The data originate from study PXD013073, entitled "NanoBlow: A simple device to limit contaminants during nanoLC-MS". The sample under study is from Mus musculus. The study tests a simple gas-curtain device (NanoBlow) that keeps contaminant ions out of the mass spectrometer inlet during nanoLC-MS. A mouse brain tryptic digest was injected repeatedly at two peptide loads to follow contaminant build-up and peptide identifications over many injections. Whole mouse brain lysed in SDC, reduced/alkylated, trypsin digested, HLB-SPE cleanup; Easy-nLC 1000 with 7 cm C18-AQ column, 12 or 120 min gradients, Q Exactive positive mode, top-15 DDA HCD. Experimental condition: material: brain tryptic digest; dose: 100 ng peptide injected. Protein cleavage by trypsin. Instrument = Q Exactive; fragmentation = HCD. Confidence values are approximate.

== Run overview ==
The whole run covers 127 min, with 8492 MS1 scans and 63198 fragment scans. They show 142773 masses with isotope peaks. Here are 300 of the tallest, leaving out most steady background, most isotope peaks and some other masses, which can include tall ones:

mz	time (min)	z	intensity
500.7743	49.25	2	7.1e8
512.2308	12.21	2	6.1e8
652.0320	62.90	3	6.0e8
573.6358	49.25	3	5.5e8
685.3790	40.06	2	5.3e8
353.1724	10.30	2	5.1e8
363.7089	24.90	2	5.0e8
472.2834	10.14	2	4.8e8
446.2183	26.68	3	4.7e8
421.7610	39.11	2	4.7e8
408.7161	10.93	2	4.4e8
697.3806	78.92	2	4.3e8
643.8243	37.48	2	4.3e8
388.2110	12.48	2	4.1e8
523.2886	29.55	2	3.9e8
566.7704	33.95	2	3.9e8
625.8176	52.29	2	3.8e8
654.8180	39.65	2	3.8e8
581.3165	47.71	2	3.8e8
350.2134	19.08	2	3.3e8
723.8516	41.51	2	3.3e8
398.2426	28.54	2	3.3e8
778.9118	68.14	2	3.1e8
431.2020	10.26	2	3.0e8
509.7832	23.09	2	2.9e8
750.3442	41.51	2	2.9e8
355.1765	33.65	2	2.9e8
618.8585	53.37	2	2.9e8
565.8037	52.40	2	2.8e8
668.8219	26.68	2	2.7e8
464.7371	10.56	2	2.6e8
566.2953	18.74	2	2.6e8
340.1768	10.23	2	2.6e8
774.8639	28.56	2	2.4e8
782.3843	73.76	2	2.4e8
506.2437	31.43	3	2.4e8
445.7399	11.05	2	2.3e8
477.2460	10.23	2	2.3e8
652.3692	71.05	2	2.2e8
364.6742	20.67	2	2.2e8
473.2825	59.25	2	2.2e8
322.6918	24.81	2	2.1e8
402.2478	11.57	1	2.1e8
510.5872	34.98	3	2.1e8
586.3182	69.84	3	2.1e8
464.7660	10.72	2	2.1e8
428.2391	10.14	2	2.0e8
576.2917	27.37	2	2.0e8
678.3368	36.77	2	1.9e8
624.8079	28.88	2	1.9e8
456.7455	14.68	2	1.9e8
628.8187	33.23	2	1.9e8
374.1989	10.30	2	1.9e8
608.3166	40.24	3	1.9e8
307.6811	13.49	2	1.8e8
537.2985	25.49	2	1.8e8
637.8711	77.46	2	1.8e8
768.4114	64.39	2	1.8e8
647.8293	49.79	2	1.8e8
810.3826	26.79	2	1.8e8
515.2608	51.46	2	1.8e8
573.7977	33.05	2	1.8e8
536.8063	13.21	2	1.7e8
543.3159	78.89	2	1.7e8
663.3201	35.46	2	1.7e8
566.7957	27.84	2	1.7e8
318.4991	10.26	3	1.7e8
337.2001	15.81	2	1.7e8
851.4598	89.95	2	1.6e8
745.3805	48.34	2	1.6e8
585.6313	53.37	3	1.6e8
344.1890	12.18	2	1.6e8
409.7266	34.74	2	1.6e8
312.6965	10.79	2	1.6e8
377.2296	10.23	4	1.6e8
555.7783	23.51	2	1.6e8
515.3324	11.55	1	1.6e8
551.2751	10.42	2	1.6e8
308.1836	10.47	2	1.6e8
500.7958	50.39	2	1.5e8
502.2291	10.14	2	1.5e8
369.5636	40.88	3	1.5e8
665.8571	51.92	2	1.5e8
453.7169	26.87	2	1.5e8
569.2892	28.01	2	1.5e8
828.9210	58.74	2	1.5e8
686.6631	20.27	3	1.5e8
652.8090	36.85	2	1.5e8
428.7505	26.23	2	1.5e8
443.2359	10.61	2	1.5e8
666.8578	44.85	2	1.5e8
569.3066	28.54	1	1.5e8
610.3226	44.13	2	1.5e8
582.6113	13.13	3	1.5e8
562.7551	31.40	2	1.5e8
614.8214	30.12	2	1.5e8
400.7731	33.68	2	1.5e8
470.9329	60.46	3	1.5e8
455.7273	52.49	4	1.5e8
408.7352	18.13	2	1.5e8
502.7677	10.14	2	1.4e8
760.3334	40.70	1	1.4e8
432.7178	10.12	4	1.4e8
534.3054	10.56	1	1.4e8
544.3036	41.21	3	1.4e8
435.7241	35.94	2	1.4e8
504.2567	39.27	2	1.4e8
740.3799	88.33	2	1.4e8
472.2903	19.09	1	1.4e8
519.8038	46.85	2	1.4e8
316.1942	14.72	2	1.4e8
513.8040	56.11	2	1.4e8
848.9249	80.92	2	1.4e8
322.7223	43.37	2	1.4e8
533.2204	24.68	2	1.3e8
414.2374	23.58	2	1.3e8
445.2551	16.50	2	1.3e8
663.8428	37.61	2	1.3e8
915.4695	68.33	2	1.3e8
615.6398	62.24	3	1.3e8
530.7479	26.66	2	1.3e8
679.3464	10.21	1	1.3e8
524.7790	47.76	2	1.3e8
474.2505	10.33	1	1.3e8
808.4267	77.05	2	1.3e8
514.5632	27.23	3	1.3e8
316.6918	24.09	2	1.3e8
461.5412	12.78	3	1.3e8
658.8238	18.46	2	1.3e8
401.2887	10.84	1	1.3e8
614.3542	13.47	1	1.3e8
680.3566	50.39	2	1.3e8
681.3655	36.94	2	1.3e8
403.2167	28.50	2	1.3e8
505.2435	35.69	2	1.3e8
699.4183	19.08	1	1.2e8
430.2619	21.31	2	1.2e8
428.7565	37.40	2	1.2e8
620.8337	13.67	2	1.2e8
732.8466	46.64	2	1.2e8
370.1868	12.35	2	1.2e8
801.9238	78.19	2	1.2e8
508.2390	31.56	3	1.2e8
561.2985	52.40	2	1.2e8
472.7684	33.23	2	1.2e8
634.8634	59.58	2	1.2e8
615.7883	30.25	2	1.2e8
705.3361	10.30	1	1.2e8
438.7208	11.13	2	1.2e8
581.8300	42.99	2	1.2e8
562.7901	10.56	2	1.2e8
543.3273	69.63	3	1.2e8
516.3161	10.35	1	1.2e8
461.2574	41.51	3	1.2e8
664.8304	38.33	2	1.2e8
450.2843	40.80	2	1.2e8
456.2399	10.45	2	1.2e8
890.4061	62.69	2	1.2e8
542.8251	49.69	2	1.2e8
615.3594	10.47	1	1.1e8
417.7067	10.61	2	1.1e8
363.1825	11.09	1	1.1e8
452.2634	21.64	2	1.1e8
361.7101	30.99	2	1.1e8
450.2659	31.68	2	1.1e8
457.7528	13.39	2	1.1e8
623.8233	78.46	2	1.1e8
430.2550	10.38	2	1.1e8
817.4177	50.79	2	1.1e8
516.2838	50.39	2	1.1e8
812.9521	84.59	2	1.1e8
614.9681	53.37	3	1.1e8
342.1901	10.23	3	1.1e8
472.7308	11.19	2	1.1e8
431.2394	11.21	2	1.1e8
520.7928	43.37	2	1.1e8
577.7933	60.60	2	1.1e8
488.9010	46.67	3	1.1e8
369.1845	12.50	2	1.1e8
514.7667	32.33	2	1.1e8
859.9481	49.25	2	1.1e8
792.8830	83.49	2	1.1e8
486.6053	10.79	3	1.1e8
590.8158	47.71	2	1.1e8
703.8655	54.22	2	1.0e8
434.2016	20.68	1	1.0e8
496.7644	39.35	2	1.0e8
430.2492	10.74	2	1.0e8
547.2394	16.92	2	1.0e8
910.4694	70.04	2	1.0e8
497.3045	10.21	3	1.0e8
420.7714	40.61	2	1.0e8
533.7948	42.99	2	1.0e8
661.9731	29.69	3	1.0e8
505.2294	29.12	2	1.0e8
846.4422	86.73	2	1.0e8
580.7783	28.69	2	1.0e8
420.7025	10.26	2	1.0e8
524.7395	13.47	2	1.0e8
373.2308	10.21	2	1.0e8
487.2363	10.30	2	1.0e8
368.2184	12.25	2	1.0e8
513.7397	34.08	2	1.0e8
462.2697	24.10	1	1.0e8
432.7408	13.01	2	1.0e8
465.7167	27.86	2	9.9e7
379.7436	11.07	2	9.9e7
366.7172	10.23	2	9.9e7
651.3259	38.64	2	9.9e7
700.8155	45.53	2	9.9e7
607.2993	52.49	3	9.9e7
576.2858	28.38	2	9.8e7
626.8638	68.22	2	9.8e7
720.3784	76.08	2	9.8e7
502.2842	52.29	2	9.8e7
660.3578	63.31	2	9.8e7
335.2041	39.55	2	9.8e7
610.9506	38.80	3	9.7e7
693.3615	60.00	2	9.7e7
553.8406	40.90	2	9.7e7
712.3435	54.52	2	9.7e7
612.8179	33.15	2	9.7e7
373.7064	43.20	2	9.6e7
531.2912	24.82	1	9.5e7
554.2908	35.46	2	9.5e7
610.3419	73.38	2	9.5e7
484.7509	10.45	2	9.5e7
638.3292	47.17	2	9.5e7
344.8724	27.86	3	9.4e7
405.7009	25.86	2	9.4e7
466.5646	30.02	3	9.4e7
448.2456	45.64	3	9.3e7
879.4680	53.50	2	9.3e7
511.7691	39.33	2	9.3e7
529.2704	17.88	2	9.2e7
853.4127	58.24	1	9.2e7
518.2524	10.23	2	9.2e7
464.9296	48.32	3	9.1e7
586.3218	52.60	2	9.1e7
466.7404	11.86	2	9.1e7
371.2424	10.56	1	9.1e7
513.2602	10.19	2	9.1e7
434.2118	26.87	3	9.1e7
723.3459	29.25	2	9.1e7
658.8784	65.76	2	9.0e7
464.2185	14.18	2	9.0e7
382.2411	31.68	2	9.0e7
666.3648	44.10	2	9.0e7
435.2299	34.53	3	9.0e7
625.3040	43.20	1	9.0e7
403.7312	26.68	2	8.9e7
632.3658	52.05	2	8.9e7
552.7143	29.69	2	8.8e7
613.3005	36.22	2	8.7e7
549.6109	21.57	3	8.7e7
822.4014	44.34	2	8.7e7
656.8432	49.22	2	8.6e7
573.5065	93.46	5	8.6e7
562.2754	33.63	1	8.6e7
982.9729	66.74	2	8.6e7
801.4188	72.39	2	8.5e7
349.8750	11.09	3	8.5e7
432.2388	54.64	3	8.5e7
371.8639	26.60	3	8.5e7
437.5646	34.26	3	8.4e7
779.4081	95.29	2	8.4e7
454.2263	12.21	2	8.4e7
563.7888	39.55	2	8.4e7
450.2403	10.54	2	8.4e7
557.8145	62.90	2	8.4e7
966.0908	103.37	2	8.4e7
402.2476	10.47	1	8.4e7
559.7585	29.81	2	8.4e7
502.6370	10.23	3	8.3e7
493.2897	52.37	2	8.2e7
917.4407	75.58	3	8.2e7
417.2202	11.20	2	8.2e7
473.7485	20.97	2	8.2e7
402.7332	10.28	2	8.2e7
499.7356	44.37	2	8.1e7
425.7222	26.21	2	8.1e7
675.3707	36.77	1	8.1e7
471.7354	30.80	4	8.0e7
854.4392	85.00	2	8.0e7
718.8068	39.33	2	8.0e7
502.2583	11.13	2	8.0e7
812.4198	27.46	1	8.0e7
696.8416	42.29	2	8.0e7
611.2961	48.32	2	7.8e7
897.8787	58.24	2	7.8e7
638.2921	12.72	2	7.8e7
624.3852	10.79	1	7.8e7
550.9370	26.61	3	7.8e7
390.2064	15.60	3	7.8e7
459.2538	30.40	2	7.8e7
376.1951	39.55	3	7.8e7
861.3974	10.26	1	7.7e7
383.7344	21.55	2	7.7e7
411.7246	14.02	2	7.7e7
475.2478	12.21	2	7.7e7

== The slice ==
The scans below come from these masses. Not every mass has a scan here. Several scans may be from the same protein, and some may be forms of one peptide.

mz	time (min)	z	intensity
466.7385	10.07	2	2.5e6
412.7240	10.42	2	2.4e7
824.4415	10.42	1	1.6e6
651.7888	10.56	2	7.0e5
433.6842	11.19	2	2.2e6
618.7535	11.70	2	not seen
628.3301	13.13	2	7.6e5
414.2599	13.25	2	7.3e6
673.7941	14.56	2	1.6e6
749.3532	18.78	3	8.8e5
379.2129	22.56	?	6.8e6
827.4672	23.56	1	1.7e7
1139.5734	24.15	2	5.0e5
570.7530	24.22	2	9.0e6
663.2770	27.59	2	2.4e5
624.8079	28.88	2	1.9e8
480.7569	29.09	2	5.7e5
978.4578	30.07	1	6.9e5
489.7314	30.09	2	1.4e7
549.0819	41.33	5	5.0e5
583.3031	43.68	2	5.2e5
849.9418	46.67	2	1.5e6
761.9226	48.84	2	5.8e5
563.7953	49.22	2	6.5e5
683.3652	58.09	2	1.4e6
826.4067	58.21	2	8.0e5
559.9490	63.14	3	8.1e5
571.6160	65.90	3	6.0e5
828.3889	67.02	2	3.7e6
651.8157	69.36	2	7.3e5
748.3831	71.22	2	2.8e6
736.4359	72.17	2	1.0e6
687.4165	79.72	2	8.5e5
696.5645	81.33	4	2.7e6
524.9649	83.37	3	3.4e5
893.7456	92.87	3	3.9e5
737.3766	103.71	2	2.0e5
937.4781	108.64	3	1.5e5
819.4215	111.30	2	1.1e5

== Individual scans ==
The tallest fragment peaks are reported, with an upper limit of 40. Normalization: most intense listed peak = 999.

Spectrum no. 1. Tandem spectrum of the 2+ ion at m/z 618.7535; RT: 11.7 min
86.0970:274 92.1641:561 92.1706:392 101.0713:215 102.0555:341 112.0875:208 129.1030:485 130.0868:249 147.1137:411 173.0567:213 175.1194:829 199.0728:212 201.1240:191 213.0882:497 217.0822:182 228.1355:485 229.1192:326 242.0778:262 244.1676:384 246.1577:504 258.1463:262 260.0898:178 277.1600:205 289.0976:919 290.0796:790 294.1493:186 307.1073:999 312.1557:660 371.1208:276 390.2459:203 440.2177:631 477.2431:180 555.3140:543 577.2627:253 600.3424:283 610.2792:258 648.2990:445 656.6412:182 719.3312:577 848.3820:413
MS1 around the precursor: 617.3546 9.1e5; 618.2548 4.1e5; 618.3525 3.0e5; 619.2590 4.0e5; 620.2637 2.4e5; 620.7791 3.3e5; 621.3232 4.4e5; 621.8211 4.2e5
Peptide: DGSEEAASEDAR
Estimated probability: 99%
From: Chloride intracellular channel protein 6 (Clic6, Q8BHB9)
Peak annotations: y1 at 175.12 | y2 at 246.16 | y5 at 577.26 | y6 at 648.30 | y7 at 719.33 | y8 at 848.38 | b2 at 173.06 | b3 at 260.09 | b3-H2O at 242.08 | b4-H2O at 371.12 | E immonium at 102.06 | R-NH3 immonium at 112.09

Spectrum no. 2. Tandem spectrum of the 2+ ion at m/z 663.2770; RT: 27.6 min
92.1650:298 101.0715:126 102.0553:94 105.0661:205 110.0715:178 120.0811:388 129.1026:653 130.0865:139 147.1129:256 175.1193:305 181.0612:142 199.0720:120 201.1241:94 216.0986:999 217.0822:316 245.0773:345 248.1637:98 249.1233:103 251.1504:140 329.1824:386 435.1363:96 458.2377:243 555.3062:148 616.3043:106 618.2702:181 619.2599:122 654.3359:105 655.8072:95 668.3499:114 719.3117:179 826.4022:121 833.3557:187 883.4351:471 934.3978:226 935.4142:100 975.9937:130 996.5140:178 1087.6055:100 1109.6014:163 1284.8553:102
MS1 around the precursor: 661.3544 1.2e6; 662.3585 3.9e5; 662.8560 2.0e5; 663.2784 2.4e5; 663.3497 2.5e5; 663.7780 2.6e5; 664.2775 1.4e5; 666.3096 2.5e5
Peptide: DEFTNTC(+57.02)PADR
Estimated probability: 99%
From: Chloride intracellular channel protein 6 (Clic6, Q8BHB9)
Peak annotations: y1 at 175.12 | y4 at 458.24 | y5 at 618.27 | y6 at 719.31 | y7 at 833.36 | y8 at 934.40 | b2 at 245.08 | a2 at 217.08 | E immonium at 102.06 | F immonium at 120.08
Likely also present: SQLLGSAHEVQR/2 at m/z 662.86, with b2 at 216.10 | b3 at 329.18 | y5 at 668.35 | y8 at 883.44 | y10 at 1109.60

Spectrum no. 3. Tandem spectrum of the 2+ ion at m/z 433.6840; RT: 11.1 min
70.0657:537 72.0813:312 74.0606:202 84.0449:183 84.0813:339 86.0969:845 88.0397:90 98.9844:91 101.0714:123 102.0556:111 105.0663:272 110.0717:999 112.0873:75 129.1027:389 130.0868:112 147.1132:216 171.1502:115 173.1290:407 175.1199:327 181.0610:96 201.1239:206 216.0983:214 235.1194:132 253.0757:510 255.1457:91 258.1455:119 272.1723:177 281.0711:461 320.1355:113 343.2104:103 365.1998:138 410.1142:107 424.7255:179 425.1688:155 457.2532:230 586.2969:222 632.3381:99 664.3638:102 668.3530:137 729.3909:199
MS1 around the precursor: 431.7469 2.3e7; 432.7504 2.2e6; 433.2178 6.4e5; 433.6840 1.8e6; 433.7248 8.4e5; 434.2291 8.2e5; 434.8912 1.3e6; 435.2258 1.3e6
Peptide: C(+39.99)HENAPR
Estimated probability: 75%
Alternatives: something else (25%)
From: Phosphatidylinositol 5-phosphate 4-kinase type-2 alpha (Pip4k2a, O70172), if the peptide is right
Peak annotations: y1 at 175.12 | y2 at 272.17 | y3 at 343.21 | y4 at 457.25 | y5 at 586.30 | b2 at 281.07 | b3 at 410.11 | y2-NH3 at 255.15 | a2 at 253.08 | precursor-NH3(2+) at 425.17 | P immonium at 70.07 | E-H2O immonium at 84.04 | E immonium at 102.06 | H immonium at 110.07 | R-NH3 immonium at 112.09

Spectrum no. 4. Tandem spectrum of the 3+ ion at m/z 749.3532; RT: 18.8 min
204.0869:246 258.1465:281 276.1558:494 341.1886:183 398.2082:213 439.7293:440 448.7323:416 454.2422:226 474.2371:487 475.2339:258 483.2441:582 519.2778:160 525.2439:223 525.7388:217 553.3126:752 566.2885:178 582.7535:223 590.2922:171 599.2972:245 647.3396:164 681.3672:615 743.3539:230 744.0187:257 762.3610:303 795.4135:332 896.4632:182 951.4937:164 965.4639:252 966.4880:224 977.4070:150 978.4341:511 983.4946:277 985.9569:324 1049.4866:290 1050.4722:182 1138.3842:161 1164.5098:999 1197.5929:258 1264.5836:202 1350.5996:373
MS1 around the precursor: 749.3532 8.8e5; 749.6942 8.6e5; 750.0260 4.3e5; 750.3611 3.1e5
Peptide: RPEAVQNTSVDASEDQKDEK
Estimated probability: 90%
From: cGMP-dependent 3',5'-cyclic phosphodiesterase (Pde2a, Q922S4)
Peak annotations: y2 at 276.16 | y4 at 519.28 | y5 at 647.34 | y6 at 762.36 | y8 at 978.43 | y9 at 1049.49 | y9(2+) at 525.24 | y10 at 1164.51 | y10(2+) at 582.75 | y12 at 1350.60 | b4 at 454.24 | b5 at 553.31 | b6 at 681.37 | b6(2+) at 341.19 | b7 at 795.41 | b7(2+) at 398.21 | b8 at 896.46 | b8(2+) at 448.73 | b9 at 983.49 | b11 at 1197.59 | b11(2+) at 599.30 | b18(2+) at 985.96 | b19(2+) at 1050.47 | y2-H2O at 258.15 | b8-H2O(2+) at 439.73 | b9-H2O at 965.46 | b9-H2O(2+) at 483.24 | b11-H2O(2+) at 590.29 | precursor-H2O(3+) at 743.35

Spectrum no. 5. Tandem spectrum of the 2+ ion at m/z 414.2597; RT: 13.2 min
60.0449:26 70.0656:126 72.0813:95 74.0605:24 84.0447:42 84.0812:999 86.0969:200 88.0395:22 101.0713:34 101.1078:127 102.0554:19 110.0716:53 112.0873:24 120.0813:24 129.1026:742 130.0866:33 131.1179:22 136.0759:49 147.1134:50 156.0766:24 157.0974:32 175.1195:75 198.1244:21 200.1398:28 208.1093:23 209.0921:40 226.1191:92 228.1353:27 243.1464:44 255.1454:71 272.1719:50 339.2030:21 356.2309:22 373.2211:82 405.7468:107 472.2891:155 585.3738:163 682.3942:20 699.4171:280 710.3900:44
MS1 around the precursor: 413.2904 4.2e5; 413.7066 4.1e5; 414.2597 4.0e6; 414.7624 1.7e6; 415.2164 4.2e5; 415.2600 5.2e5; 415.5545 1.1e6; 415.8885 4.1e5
Peptide: KNIVTPR
Estimated probability: 99%
From: Isoform 4 of Myelin basic protein (Mbp, P04370-4) (or a close relative)
Peak annotations: y1 at 175.12 | y2 at 272.17 | y3 at 373.22 | y4 at 472.29 | y5 at 585.37 | y6 at 699.42 | b2 at 243.15 | b3 at 356.23 | y2-NH3 at 255.15 | y4-NH3(2+) at 228.14 | y6-NH3 at 682.39 | b2-NH3 at 226.12 | b3-NH3 at 339.20 | a1 at 101.11 | precursor-NH3(2+) at 405.75 | P immonium at 70.07 | V immonium at 72.08 | T immonium at 74.06 | K-NH3 immonium at 84.08 | L/I immonium at 86.10 | R-NH3 immonium at 112.09

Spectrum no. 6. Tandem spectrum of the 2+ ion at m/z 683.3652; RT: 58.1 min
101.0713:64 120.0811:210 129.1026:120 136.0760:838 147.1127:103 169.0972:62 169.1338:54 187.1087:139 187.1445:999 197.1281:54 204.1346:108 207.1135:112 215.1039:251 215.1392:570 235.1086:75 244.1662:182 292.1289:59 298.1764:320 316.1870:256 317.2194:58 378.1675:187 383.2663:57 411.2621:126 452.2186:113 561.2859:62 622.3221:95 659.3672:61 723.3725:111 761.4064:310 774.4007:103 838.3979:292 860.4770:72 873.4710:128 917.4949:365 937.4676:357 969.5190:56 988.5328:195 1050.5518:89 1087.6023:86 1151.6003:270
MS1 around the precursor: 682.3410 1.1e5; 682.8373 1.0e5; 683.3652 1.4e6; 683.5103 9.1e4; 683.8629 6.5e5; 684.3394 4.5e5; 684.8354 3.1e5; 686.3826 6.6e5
Peptide: unassigned
Seems to contain ions of: TLTIVDTGIGM(+15.99)TK/2 at m/z 683.36, with y1 at 147.11 | b2 at 215.14 | b3 at 316.19 | y4 at 452.22 | y6 at 622.32 | y7 at 723.37 | y8 at 838.40 | y9 at 937.47 | y10 at 1050.55 | y11 at 1151.60

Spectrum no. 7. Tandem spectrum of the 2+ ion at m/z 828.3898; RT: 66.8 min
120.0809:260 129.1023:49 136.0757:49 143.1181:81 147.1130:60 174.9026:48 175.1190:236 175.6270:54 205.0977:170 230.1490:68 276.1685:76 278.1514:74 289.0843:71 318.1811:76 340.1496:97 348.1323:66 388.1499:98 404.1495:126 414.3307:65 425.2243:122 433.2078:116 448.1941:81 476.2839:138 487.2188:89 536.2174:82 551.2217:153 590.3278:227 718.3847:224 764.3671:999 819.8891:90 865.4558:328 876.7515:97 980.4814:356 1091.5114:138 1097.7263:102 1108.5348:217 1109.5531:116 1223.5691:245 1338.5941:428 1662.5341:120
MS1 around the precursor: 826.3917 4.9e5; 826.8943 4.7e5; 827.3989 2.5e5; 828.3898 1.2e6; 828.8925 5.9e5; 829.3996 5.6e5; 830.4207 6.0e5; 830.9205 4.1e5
Peptide: FGIDDQDFQNSLTR
Estimated probability: 99%
From: Phosphatidylinositol 5-phosphate 4-kinase type-2 alpha (Pip4k2a, O70172)
Peak annotations: y1 at 175.12 | y2 at 276.17 | y4 at 476.28 | y5 at 590.33 | y6 at 718.38 | y7 at 865.46 | y8 at 980.48 | y9 at 1108.53 | y10 at 1223.57 | y11 at 1338.59 | b2 at 205.10 | b3 at 318.18 | b4 at 433.21 | y9-NH3 at 1091.51 | F immonium at 120.08

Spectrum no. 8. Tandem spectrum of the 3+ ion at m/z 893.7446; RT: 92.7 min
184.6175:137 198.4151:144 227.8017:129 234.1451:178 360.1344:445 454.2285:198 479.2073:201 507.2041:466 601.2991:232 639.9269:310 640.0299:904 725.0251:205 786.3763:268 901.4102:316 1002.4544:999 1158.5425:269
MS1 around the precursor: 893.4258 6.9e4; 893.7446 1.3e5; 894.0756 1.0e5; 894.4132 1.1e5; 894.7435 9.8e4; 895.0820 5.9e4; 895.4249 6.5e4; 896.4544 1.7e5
Peptide: AC(+57.02)QFPVSLLEEC(+57.02)SGVTDANFGYSK
Estimated probability: 90%
From: Sodium/potassium-transporting ATPase subunit beta-3 (Atp1b3, P97370)
Peak annotations: y2 at 234.15 | y4 at 454.23 | y5 at 601.30 | y7 at 786.38 | y8 at 901.41 | y9 at 1002.45 | y11 at 1158.54 | b3 at 360.13 | b4 at 507.20 | a4 at 479.21

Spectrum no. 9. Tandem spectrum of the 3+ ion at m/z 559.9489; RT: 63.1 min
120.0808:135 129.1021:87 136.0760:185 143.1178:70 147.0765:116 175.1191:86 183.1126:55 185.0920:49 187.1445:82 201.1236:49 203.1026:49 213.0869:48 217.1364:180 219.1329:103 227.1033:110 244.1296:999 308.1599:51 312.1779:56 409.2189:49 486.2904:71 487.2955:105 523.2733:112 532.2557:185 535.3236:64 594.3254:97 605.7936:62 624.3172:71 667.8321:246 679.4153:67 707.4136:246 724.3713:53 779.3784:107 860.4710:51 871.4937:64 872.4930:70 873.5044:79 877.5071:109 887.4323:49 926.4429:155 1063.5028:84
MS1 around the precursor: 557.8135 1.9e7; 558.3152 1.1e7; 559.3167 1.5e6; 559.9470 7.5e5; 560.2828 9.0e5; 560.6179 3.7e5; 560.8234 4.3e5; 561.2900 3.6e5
Peptide: ETISALHFC(+57.02)ETLTR
Estimated probability: 99%
From: Syntaxin-binding protein 5 (Stxbp5, Q8K400)
Peak annotations: y1 at 175.12 | y6 at 779.38 | y7 at 926.44 | y8 at 1063.50 | y8(2+) at 532.26 | y10(2+) at 624.32 | y11(2+) at 667.83 | y12(2+) at 724.37 | b2-H2O at 213.09 | a2 at 203.10 | int SALH at 409.22 | F immonium at 120.08

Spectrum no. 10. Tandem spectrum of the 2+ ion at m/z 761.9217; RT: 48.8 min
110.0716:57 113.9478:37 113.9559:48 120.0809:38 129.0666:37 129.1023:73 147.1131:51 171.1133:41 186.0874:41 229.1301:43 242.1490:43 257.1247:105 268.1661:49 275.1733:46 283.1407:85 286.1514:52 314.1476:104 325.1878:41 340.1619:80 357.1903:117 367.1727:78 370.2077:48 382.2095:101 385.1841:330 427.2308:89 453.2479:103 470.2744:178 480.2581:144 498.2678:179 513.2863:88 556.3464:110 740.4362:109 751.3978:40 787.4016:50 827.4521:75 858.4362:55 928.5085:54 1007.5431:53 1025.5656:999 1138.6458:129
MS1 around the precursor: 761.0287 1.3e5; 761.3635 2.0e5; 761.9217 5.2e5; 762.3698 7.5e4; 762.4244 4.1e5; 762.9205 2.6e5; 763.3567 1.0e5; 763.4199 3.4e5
Peptide: GAAGGALPTSPSPALGAK
Estimated probability: 99%
From: Inactive phospholipase C-like protein 2 (Plcl2, Q8K394)
Peak annotations: y1 at 147.11 | y3 at 275.17 | y6 at 556.35 | y8 at 740.44 | y9 at 827.45 | y10 at 928.51 | y11 at 1025.57 | y11(2+) at 513.29 | y12 at 1138.65 | b2 at 129.07 | b4 at 257.12 | b5 at 314.15 | b6 at 385.18 | b7 at 498.27 | y1-H2O at 129.10 | y11-H2O at 1007.54 | b6-H2O at 367.17 | b7-H2O at 480.26 | a4 at 229.13 | a5 at 286.15 | a6 at 357.19 | a7 at 470.27 | int LG at 171.11 | int AGG at 186.09 | int GAL at 242.15

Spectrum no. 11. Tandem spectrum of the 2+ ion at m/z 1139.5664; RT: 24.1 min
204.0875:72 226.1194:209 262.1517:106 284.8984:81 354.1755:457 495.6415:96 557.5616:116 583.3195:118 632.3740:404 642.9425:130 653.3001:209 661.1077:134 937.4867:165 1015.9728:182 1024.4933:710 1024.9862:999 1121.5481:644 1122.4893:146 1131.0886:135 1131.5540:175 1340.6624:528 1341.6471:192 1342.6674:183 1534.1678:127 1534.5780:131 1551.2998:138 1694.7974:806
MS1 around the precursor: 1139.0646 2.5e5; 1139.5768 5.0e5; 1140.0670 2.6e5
Peptide: TKPQQPAGEPATQEQPTPESR with an M+1 precursor
Estimated probability: 35%
Alternatives: something else (65%)
From: Rabphilin-3A (Rph3a, P47708), if the peptide is right
Peak annotations: y2 at 262.15 | y12 at 1340.66 | y16 at 1694.80 | y19(2+) at 1024.49 | b5 at 583.32 | b9 at 937.49 | y19-NH3(2+) at 1015.97 | int PAG at 226.12 | y19(2+) isotope at 1024.99

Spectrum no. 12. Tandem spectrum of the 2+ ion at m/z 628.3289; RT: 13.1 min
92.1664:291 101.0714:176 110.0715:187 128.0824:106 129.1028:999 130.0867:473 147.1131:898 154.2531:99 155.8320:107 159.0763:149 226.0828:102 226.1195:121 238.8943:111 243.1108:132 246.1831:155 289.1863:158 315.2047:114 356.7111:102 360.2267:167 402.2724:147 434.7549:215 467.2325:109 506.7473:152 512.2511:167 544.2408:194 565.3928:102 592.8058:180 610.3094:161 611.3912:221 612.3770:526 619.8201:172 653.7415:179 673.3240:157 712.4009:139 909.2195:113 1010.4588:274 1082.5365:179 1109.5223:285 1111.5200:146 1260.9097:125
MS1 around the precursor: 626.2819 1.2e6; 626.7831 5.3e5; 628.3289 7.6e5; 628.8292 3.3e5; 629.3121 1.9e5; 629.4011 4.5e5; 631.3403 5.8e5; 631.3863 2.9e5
Peptide: ASNDRPPGTGGVK
Estimated probability: 99%
From: Adenylosuccinate synthetase isozyme 1 (Adss1, P28650)
Peak annotations: y1 at 147.11 | y2 at 246.18 | y4 at 360.23 | y8 at 712.40 | y9(2+) at 434.75 | y12(2+) at 592.81 | b2 at 159.08 | b5 at 544.24 | b11 at 1010.46 | b12 at 1109.52 | y1-H2O at 129.10 | y1-NH3 at 130.09 | precursor-NH3(2+) at 619.82

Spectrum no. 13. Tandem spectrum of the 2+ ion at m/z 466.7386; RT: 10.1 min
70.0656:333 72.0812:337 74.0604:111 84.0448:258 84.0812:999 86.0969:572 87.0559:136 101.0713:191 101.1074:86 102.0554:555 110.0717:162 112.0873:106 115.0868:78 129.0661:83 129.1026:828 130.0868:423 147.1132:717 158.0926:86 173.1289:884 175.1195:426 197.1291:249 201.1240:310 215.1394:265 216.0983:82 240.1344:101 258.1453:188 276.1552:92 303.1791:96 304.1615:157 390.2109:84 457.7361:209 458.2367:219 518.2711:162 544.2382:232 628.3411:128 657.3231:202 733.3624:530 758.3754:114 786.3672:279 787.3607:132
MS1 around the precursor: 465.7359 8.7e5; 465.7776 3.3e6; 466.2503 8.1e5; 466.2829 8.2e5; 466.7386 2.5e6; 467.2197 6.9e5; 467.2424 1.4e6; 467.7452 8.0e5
Peptide: EREEIEK
Estimated probability: 60%
Alternatives: something else (40%)
Peak annotations: y1 at 147.11 | y2 at 276.16 | b4 at 544.24 | b5 at 657.32 | b6 at 786.37 | y1-H2O at 129.10 | y1-NH3 at 130.09 | y2-H2O at 258.15 | a1 at 102.06 | a6 at 758.38 | precursor-H2O(2+) at 457.74 | E-H2O immonium at 84.04 | K-NH3 immonium at 84.08 | L/I immonium at 86.10 | K immonium at 101.11 | R-NH3 immonium at 112.09 | precursor-H2O(2+) isotope at 458.24

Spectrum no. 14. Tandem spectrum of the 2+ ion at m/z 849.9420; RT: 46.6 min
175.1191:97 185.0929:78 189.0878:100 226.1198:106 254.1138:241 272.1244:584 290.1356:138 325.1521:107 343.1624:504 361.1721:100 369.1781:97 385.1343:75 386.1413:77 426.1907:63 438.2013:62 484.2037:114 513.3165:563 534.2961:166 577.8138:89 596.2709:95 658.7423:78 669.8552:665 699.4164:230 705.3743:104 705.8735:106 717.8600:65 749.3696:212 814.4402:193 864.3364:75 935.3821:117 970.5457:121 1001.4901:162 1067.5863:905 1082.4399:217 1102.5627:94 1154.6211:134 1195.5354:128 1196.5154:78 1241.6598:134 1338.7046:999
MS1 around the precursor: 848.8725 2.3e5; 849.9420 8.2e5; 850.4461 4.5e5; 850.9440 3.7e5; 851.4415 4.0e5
Peptide: TSTAPSSPGVDSVPLQR
Estimated probability: 99%
From: Catenin delta-2 (Ctnnd2, O35927)
Peak annotations: y1 at 175.12 | y4 at 513.32 | y6 at 699.42 | y7 at 814.44 | y10 at 1067.59 | y10(2+) at 534.30 | y11 at 1154.62 | y11(2+) at 577.81 | y12 at 1241.66 | y13 at 1338.70 | y13(2+) at 669.86 | y14(2+) at 705.37 | b2 at 189.09 | b3 at 290.14 | b4 at 361.17 | b3-H2O at 272.12 | b4-H2O at 343.16 | int PS at 185.09 | int PSSP at 369.18 | y14(2+) isotope at 705.87

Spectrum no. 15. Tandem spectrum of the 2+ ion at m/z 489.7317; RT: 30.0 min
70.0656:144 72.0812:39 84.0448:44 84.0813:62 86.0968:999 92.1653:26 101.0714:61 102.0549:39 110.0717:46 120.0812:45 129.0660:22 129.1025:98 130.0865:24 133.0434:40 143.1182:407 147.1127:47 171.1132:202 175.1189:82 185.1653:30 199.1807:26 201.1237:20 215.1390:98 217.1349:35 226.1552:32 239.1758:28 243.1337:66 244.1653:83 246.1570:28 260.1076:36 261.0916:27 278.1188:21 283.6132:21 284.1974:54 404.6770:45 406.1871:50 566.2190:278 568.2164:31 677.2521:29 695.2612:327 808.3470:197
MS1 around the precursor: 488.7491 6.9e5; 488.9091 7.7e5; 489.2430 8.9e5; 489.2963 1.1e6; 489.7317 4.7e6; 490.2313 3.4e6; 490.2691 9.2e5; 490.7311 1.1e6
Peptide: GLLEC(+57.02)C(+57.02)AR
Estimated probability: 99%
From: Myelin proteolipid protein (Plp1, P60202)
Peak annotations: y1 at 175.12 | y2 at 246.16 | y3 at 406.19 | y4 at 566.22 | y4(2+) at 283.61 | y5 at 695.26 | y6 at 808.35 | y6(2+) at 404.68 | b2 at 171.11 | b3 at 284.20 | y5-H2O at 677.25 | a2 at 143.12 | int LE-CO at 215.14 | int LE at 243.13 | E-H2O immonium at 84.04 | L/I immonium at 86.10 | E immonium at 102.05 | C(cam) immonium at 133.04

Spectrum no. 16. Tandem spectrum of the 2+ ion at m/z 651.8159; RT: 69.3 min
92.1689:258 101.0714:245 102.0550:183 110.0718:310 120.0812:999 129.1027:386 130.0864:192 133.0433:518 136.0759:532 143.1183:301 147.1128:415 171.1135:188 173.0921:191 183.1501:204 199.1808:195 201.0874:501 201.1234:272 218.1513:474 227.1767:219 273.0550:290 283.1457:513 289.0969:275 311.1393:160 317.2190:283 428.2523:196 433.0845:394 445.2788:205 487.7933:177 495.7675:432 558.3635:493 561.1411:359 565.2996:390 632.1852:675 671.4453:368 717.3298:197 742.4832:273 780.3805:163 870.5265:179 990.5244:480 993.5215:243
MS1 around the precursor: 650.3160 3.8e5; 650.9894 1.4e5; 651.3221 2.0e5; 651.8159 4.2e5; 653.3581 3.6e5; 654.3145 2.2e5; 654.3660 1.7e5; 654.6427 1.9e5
Peptide: C(+39.99)EC(+57.02)QALLQVAK
Estimated probability: 75%
Alternatives: something else (25%)
From: cGMP-dependent 3',5'-cyclic phosphodiesterase (Pde2a, Q922S4), if the peptide is right
Peak annotations: y1 at 147.11 | y2 at 218.15 | y3 at 317.22 | y4 at 445.28 | y5 at 558.36 | y6 at 671.45 | y7 at 742.48 | b2 at 273.06 | b3 at 433.08 | b4 at 561.14 | b5 at 632.19 | y1-H2O at 129.10 | y1-NH3 at 130.09 | y2-NH3 at 201.12 | y4-NH3 at 428.25 | Q immonium at 101.07 | E immonium at 102.06 | C(cam) immonium at 133.04

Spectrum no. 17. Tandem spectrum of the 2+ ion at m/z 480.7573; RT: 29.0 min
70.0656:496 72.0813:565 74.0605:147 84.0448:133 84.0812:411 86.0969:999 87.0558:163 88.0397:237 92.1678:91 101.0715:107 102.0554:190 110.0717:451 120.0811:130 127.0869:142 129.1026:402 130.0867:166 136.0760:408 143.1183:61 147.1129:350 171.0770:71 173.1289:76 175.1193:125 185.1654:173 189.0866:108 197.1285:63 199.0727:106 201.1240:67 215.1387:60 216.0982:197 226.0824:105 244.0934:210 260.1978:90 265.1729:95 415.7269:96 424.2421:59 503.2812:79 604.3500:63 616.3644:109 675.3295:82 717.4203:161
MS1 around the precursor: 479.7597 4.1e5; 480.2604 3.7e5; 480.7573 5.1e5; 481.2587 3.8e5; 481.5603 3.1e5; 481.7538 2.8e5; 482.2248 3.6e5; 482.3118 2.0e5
Peptide: NETLENLK
Estimated probability: 99%
From: Inactive phospholipase C-like protein 2 (Plcl2, Q8K394)
Peak annotations: y1 at 147.11 | y2 at 260.20 | y4 at 503.28 | y5 at 616.36 | y6 at 717.42 | b2 at 244.09 | y1-H2O at 129.10 | y1-NH3 at 130.09 | b2-H2O at 226.08 | a1 at 87.06 | a2 at 216.10 | T immonium at 74.06 | E-H2O immonium at 84.04 | K-NH3 immonium at 84.08 | L/I immonium at 86.10 | E immonium at 102.06

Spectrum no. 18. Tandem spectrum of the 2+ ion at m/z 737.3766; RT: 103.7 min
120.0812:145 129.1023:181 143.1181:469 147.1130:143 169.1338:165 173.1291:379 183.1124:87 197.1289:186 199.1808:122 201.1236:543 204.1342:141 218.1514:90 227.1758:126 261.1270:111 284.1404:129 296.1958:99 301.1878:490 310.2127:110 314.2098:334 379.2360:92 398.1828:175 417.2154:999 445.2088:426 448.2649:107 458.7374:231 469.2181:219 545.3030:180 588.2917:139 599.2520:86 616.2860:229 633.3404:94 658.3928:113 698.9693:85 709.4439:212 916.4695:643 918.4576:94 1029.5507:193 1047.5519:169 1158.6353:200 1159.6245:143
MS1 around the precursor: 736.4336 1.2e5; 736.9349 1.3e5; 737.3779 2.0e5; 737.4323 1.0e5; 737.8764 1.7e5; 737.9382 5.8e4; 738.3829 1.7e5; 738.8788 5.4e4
Peptide: (-17.03)-QYGIIPWNAFPGK
Estimated probability: 90%
From: Neuronal membrane glycoprotein M6-b (Gpm6b, P35803)
Peak annotations: y1 at 147.11 | y2 at 204.13 | y3 at 301.19 | y6 at 633.34 | y8 at 916.47 | y8(2+) at 458.74 | y9 at 1029.55 | b4 at 445.21 | y1-H2O at 129.10 | a4 at 417.22 | int PWN at 398.18 | int PWNA at 469.22 | int PWNAF at 616.29 | F immonium at 120.08
Likely also present: TVLIM(+15.99)ELINNVAK/2 at m/z 737.42, with b2 at 201.12 | y2 at 218.15 | b3 at 314.21 | y5 at 545.30 | y6 at 658.39 | y9 at 1047.55

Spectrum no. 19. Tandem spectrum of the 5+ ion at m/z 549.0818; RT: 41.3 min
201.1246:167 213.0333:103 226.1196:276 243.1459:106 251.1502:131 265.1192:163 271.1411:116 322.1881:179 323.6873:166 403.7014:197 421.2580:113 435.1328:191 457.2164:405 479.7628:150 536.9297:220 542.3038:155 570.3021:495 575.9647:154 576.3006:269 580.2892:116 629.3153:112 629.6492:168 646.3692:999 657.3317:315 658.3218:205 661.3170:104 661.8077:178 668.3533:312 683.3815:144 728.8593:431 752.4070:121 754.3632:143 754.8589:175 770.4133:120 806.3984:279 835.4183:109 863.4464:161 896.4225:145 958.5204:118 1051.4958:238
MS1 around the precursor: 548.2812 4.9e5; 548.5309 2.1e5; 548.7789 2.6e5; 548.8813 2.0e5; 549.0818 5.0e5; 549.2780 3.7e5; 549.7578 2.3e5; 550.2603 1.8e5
Peptide: QIHFAAVSC(+57.02)GLNKPGTENSEAQKPR with an M+2 precursor
Estimated probability: 65%
Alternatives: something else (35%)
From: Inactive phospholipase C-like protein 2 (Plcl2, Q8K394), if the peptide is right
Peak annotations: y10(2+) at 580.29 | y12(2+) at 657.33 | y16(2+) at 863.45 | y16(3+) at 575.96 | y17(3+) at 629.32 | y18(3+) at 658.32 | b6 at 668.35 | y16(3+) isotope at 576.30 | y17(3+) isotope at 629.65

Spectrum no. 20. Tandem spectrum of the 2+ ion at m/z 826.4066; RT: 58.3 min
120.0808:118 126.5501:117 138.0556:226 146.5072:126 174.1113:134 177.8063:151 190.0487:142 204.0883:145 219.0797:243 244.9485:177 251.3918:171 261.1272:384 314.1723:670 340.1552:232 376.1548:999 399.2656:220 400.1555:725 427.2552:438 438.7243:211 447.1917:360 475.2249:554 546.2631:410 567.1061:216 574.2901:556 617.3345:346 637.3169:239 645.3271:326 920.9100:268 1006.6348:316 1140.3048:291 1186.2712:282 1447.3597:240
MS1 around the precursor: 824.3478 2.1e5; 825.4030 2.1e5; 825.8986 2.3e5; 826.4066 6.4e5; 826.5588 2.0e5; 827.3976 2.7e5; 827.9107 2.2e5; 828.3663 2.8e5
Peptide: no peptide assigned

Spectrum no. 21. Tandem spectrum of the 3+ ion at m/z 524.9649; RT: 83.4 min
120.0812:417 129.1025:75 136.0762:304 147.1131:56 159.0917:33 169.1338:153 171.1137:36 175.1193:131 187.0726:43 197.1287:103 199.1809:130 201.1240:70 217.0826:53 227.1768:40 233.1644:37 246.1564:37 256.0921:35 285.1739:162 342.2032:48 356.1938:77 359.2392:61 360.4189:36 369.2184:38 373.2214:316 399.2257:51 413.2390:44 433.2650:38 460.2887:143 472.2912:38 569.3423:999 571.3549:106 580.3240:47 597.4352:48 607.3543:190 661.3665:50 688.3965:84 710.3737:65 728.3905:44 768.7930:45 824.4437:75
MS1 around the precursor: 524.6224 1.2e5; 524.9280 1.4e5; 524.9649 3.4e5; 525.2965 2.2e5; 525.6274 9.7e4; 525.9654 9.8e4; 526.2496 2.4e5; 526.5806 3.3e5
Peptide: LLDAVDTYIPVPTR
Estimated probability: 99%
From: Elongation factor Tu, mitochondrial (Tufm, Q8BFR5)
Peak annotations: y1 at 175.12 | y3 at 373.22 | y4 at 472.29 | y5 at 569.34 | y5(2+) at 285.17 | b2 at 227.18 | b3 at 342.20 | b4 at 413.24 | b7 at 728.39 | y3-NH3 at 356.19 | b7-H2O at 710.37 | a2 at 199.18 | int PV-CO at 169.13 | int AV at 171.11 | int DA at 187.07 | int PV at 197.13 | int DT at 217.08 | int LDAV at 399.23 | Y immonium at 136.08

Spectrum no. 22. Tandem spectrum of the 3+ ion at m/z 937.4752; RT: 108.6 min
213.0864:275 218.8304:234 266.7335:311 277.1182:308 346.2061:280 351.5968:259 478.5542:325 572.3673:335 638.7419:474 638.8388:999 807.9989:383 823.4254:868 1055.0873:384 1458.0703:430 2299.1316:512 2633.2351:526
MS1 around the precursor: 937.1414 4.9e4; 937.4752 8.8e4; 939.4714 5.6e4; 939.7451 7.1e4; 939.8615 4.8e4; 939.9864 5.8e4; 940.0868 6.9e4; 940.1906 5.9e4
Peptide: no reliable match

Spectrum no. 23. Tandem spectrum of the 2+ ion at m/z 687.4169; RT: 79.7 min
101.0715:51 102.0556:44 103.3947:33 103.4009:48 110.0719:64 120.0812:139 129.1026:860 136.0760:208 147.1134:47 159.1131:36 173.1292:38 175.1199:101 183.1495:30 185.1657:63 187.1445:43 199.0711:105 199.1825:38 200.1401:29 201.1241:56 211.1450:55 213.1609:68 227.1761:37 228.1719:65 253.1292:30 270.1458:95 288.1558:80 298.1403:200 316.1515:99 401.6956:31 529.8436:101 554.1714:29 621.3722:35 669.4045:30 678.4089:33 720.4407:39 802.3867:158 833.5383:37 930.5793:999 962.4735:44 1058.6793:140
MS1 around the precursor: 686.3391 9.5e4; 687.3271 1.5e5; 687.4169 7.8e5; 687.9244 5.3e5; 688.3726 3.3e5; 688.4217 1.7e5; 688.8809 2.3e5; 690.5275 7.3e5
Peptide: (+42.01)-SSVKPLVYAVIR
Estimated probability: 99%
From: Small glutamine-rich tetratricopeptide repeat-containing protein beta (Sgtb, Q8VD33)
Peak annotations: y1 at 175.12 | y5 at 621.37 | y6 at 720.44 | y7 at 833.54 | y8 at 930.58 | y9 at 1058.68 | y9(2+) at 529.84 | b3 at 316.15 | b2-H2O at 199.07 | b3-H2O at 298.14 | a1 at 102.06 | a3 at 288.16 | precursor-H2O(2+) at 678.41 | int PL-CO at 183.15 | int LV-CO at 185.17 | int PL at 211.15 | int LV at 213.16 | int VK at 228.17 | Y immonium at 136.08

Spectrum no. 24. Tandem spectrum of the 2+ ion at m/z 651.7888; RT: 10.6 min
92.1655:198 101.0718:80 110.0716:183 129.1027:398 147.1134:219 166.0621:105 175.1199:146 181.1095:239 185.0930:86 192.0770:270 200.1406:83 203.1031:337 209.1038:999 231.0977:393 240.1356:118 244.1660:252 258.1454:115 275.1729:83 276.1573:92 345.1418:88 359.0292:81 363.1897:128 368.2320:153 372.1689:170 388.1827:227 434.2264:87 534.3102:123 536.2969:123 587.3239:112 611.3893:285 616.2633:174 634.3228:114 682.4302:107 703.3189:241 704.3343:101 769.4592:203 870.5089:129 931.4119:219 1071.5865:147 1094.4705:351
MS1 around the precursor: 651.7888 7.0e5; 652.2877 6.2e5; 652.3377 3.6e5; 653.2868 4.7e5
Peptide: AHYGGNPGGGC(+57.02)GAK
Estimated probability: 90%
From: Leucine-rich repeat-containing protein 4B (Lrrc4b, P0C192)
Peak annotations: y1 at 147.11 | y3 at 275.17 | y8 at 703.32 | y11 at 931.41 | y12 at 1094.47 | y13(2+) at 616.26 | b2 at 209.10 | b3 at 372.17 | y1-H2O at 129.10 | y2-H2O at 200.14 | y3-NH3 at 258.15 | a2 at 181.11 | H immonium at 110.07
Likely also present: TENSTSAPAAKPK/2 at m/z 651.34, with b2 at 231.10 | y2 at 244.17 | b3 at 345.14 | y6 at 611.39 | y7 at 682.43 | y8 at 769.46 | y9 at 870.51 | y11 at 1071.59

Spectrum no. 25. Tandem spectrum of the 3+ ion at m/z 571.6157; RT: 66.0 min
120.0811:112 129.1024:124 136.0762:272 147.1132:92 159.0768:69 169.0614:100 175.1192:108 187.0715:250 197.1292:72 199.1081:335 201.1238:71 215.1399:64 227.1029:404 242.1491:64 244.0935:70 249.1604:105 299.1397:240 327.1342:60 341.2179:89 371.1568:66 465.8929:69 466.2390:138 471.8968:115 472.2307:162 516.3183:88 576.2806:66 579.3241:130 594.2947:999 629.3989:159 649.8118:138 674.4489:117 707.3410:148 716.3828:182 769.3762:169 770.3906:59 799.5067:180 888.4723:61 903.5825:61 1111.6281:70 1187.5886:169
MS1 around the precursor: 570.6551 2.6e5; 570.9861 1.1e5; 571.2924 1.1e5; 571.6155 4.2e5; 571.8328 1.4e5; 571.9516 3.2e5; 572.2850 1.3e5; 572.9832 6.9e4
Peptide: EGLPEPSDATHLFSGR
Estimated probability: 99%
From: Disintegrin and metalloproteinase domain-containing protein 11 (Adam11, Q9R1V4)
Peak annotations: y1 at 175.12 | y4 at 466.24 | y5 at 579.32 | y6 at 716.38 | y8 at 888.47 | y11 at 1187.59 | y11(2+) at 594.29 | y13(2+) at 707.34 | y13(3+) at 471.90 | b2 at 187.07 | y12-H2O(2+) at 649.81 | b2-H2O at 169.06 | a2 at 159.08 | int PE-CO at 199.11 | int PE at 227.10 | int PSDA at 371.16 | F immonium at 120.08 | y13(3+) isotope at 472.23

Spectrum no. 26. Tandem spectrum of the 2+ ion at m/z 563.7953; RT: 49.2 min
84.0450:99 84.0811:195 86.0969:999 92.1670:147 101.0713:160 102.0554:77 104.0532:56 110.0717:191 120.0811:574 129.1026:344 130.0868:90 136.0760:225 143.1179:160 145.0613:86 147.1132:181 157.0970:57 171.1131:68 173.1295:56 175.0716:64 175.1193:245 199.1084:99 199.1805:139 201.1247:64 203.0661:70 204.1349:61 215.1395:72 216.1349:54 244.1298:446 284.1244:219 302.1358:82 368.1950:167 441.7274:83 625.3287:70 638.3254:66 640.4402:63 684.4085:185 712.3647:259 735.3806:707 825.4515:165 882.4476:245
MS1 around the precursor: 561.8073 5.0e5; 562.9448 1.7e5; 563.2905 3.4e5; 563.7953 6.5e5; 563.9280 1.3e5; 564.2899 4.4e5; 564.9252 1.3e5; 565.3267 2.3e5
Peptide: DSVLSYTSVR
Estimated probability: 95%
From: Phosphatidylinositol 3,4,5-trisphosphate-dependent Rac exchanger 1 protein (Prex1, Q69ZK0)
Peak annotations: y1 at 175.12 | y5 at 625.33 | y6 at 712.36 | y7 at 825.45 | b2 at 203.07 | b3 at 302.14 | b3-H2O at 284.12 | a2 at 175.07 | L/I immonium at 86.10 | Y immonium at 136.08
Likely also present: SGVFPSNYVR/2 at m/z 563.29, with b2 at 145.06 | b3 at 244.13 | y5 at 638.33 | y6 at 735.38 | y7 at 882.45

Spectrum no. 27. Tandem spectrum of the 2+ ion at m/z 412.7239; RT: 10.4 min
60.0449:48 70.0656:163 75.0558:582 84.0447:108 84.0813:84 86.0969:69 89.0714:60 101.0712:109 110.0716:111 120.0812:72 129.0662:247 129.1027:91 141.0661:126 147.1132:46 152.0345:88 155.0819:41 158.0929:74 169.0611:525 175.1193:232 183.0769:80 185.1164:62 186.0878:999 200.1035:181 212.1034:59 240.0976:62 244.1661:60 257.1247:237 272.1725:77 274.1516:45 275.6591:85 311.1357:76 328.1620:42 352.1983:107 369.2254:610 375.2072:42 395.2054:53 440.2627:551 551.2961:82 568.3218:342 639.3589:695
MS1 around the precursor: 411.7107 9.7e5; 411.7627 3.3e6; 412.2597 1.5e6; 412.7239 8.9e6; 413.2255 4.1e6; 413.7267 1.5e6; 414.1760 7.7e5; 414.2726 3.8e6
Peptide: GQAQAPPR
Estimated probability: 99%
From: Myelin-associated glycoprotein (Mag, P20917)
Peak annotations: y1 at 175.12 | y2 at 272.17 | y3 at 369.23 | y4 at 440.26 | y5 at 568.32 | y6 at 639.36 | b2 at 186.09 | b3 at 257.12 | y3-NH3 at 352.20 | y5-NH3 at 551.30 | b2-NH3 at 169.06 | b3-NH3 at 240.10 | a2 at 158.09 | int QA at 200.10 | int QAQ at 328.16 | P immonium at 70.07 | Q-NH3 immonium at 84.04 | Q immonium at 101.07

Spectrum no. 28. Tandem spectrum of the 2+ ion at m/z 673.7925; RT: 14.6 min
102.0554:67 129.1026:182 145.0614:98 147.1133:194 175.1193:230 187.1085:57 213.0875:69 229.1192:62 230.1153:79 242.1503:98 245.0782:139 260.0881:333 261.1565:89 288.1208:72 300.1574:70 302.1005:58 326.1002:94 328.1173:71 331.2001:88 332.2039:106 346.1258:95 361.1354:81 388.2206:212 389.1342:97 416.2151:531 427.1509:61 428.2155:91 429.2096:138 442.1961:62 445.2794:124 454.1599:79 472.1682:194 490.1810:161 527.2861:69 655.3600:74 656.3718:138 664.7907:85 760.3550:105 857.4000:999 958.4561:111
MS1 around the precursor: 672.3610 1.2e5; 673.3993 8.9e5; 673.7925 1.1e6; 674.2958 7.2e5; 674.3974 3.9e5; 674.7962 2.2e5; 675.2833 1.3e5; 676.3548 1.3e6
Peptide: SGDETPGSEAPGDK
Estimated probability: 99%
From: Heterogeneous nuclear ribonucleoprotein U-like protein 2 (Hnrnpul2, Q00PI9)
Peak annotations: y1 at 147.11 | y4 at 416.22 | y8 at 760.36 | y9 at 857.40 | y9(2+) at 429.21 | y10 at 958.46 | b2 at 145.06 | b3 at 260.09 | b4 at 389.13 | b5 at 490.18 | y1-H2O at 129.10 | b5-H2O at 472.17 | a4 at 361.14 | precursor-H2O(2+) at 664.79 | int DE at 245.08 | int SEA at 288.12 | int GDE at 302.10 | int DET-H2O at 328.12 | int DET at 346.13 | int PGSEA at 442.20 | E immonium at 102.06

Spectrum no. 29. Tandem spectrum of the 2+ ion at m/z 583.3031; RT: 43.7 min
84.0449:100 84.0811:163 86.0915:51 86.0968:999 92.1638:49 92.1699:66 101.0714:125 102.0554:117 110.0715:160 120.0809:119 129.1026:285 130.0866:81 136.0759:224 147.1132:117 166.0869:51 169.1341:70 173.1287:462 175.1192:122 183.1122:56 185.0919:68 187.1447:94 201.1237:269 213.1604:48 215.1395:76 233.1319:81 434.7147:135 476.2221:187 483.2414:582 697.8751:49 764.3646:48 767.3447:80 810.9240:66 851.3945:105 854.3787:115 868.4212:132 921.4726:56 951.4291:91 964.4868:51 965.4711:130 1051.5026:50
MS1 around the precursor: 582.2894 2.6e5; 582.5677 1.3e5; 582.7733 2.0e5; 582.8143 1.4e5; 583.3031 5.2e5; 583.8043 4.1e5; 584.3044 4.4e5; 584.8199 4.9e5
Peptide: TVPPDFYQAK
Estimated probability: 90%
From: Metabotropic glutamate receptor 3 (Grm3, Q9QYS2)
Peak annotations: y1 at 147.11 | y7 at 868.42 | y7(2+) at 434.71 | y8 at 965.47 | y8(2+) at 483.24 | b2 at 201.12 | y1-H2O at 129.10 | y1-NH3 at 130.09 | y7-NH3 at 851.39 | b2-H2O at 183.11 | a2 at 173.13 | Q-NH3 immonium at 84.04 | K-NH3 immonium at 84.08 | Q immonium at 101.07 | F immonium at 120.08 | Y immonium at 136.08

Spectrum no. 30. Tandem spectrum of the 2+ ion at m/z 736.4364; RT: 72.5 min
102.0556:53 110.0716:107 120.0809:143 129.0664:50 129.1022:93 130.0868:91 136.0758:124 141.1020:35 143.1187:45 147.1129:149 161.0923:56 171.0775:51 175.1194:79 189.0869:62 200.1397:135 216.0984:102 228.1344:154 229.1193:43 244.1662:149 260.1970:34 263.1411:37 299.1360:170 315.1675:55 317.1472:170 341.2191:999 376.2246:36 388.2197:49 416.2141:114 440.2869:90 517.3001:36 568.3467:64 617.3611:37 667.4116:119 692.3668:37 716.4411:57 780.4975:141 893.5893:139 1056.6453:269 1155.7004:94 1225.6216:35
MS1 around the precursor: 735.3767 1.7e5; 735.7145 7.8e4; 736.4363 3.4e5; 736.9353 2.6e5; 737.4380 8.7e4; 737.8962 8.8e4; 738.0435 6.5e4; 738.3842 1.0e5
Peptide: TSQVYLIVQVPPK
Estimated probability: 99%
From: Limbic system-associated membrane protein (Lsamp, Q8BLK3)
Peak annotations: y1 at 147.11 | y2 at 244.17 | y3 at 341.22 | y4 at 440.29 | y5 at 568.35 | y6 at 667.41 | y7 at 780.50 | y8 at 893.59 | y9 at 1056.65 | b2 at 189.09 | b3 at 317.15 | b4 at 416.21 | b6 at 692.37 | y1-H2O at 129.10 | y1-NH3 at 130.09 | b2-H2O at 171.08 | b3-H2O at 299.14 | a2 at 161.09 | a4 at 388.22 | int QV-CO at 200.14 | int SQ at 216.10 | int QV at 228.13 | int VY at 263.14 | int SQV at 315.17 | int VYL at 376.22 | Y immonium at 136.08

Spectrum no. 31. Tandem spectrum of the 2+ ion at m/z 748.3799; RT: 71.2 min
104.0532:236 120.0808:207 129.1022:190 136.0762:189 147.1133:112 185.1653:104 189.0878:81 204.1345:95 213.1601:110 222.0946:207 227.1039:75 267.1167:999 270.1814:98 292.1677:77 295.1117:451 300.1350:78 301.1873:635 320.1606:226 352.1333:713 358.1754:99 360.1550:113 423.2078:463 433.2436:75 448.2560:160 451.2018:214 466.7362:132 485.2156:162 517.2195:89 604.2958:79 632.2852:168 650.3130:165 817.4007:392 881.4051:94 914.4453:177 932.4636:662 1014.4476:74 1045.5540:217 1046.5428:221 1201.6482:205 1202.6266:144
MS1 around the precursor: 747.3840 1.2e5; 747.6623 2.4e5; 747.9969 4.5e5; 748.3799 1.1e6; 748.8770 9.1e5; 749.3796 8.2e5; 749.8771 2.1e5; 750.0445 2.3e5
Peptide: MYGVLPW(+15.99)NAFPGK
Estimated probability: 65%
Alternatives: MYGVLP(+15.99)WNAFPGK (5%); something else (30%)
The doubt is over which residue is modified.
From: Myelin proteolipid protein (Plp1, P60202), if the peptide is right
Peak annotations (best match): y1 at 147.11 | y2 at 204.13 | y3 at 301.19 | y4 at 448.26 | y8 at 932.46 | y8(2+) at 466.74 | y9 at 1045.55 | y11 at 1201.65 | b2 at 295.11 | b3 at 352.13 | b4 at 451.20 | y1-H2O at 129.10 | a2 at 267.12 | a4 at 423.21 | int VL-CO at 185.17 | int VL at 213.16 | int GVL at 270.18 | int PW(+15.99) at 300.14 | int YGV at 320.16 | int YGVL at 433.24 | int PW(+15.99)NA at 485.22 | int PW(+15.99)NAF at 632.29 | M immonium at 104.05 | F immonium at 120.08 | Y immonium at 136.08

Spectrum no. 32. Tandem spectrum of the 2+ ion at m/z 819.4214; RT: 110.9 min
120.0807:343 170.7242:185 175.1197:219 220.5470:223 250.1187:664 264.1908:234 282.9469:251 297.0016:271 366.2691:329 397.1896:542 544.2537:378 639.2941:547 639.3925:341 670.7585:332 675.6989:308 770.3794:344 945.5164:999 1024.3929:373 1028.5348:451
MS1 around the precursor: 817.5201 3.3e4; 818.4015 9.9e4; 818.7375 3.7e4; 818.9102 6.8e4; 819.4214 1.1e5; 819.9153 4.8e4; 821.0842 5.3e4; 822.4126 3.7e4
Peptide: unknown

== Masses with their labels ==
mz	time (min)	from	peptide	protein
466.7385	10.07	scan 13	EREEIEK (uncertain)	-
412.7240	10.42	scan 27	GQAQAPPR	Mag
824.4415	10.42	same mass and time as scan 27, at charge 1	GQAQAPPR	Mag
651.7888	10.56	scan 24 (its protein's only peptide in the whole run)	AHYGGNPGGGC(+57.02)GAK	Lrrc4b (rests on one peptide)
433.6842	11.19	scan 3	C(+39.99)HENAPR (uncertain)	Pip4k2a, if the peptide is right
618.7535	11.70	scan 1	DGSEEAASEDAR	Clic6
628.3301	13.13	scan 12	ASNDRPPGTGGVK	Adss1
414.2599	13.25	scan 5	KNIVTPR	Mbp (or a close relative)
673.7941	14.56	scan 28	SGDETPGSEAPGDK	Hnrnpul2
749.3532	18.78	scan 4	RPEAVQNTSVDASEDQKDEK	Pde2a
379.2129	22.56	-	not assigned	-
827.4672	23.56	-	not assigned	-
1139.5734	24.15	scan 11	TKPQQPAGEPATQEQPTPESR with an M+1 precursor (only a guess)	Rph3a, if the peptide is right
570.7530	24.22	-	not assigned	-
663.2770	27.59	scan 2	DEFTNTC(+57.02)PADR	Clic6
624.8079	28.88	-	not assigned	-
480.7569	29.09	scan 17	NETLENLK	Plcl2
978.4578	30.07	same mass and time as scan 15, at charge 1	GLLEC(+57.02)C(+57.02)AR	Plp1
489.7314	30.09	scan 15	GLLEC(+57.02)C(+57.02)AR	Plp1
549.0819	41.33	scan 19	QIHFAAVSC(+57.02)GLNKPGTENSEAQKPR with an M+2 precursor (uncertain)	Plcl2, if the peptide is right
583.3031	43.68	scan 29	TVPPDFYQAK	Grm3
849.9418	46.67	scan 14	TSTAPSSPGVDSVPLQR	Ctnnd2
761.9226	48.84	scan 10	GAAGGALPTSPSPALGAK	Plcl2
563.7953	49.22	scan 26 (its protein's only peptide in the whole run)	DSVLSYTSVR	Prex1 (rests on one peptide)
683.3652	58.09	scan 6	not assigned	-
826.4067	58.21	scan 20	not assigned	-
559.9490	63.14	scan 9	ETISALHFC(+57.02)ETLTR	Stxbp5
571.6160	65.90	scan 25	EGLPEPSDATHLFSGR	Adam11
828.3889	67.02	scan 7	FGIDDQDFQNSLTR	Pip4k2a
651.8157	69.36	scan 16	C(+39.99)EC(+57.02)QALLQVAK (uncertain)	Pde2a, if the peptide is right
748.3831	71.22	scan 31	MYGVLPW(+15.99)NAFPGK (uncertain)	Plp1, if the peptide is right
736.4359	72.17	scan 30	TSQVYLIVQVPPK	Lsamp
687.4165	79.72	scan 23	(+42.01)-SSVKPLVYAVIR	Sgtb
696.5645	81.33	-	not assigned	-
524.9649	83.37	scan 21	LLDAVDTYIPVPTR	Tufm
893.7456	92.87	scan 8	AC(+57.02)QFPVSLLEEC(+57.02)SGVTDANFGYSK	Atp1b3
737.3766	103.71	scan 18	(-17.03)-QYGIIPWNAFPGK	Gpm6b
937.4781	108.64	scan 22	not assigned	-
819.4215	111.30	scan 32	not assigned	-

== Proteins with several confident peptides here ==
- Scans 1 and 2: 2 peptides of Chloride intracellular channel protein 6 (Clic6, Q8BHB9). These scans cover residues 250-261 and 572-582 of its 596 residues.
- Scans 10 and 17: 2 peptides of Inactive phospholipase C-like protein 2 (Plcl2, Q8K394). These scans cover residues 7-24 and 1080-1087 of its 1128 residues. Scan 19 may belong here too.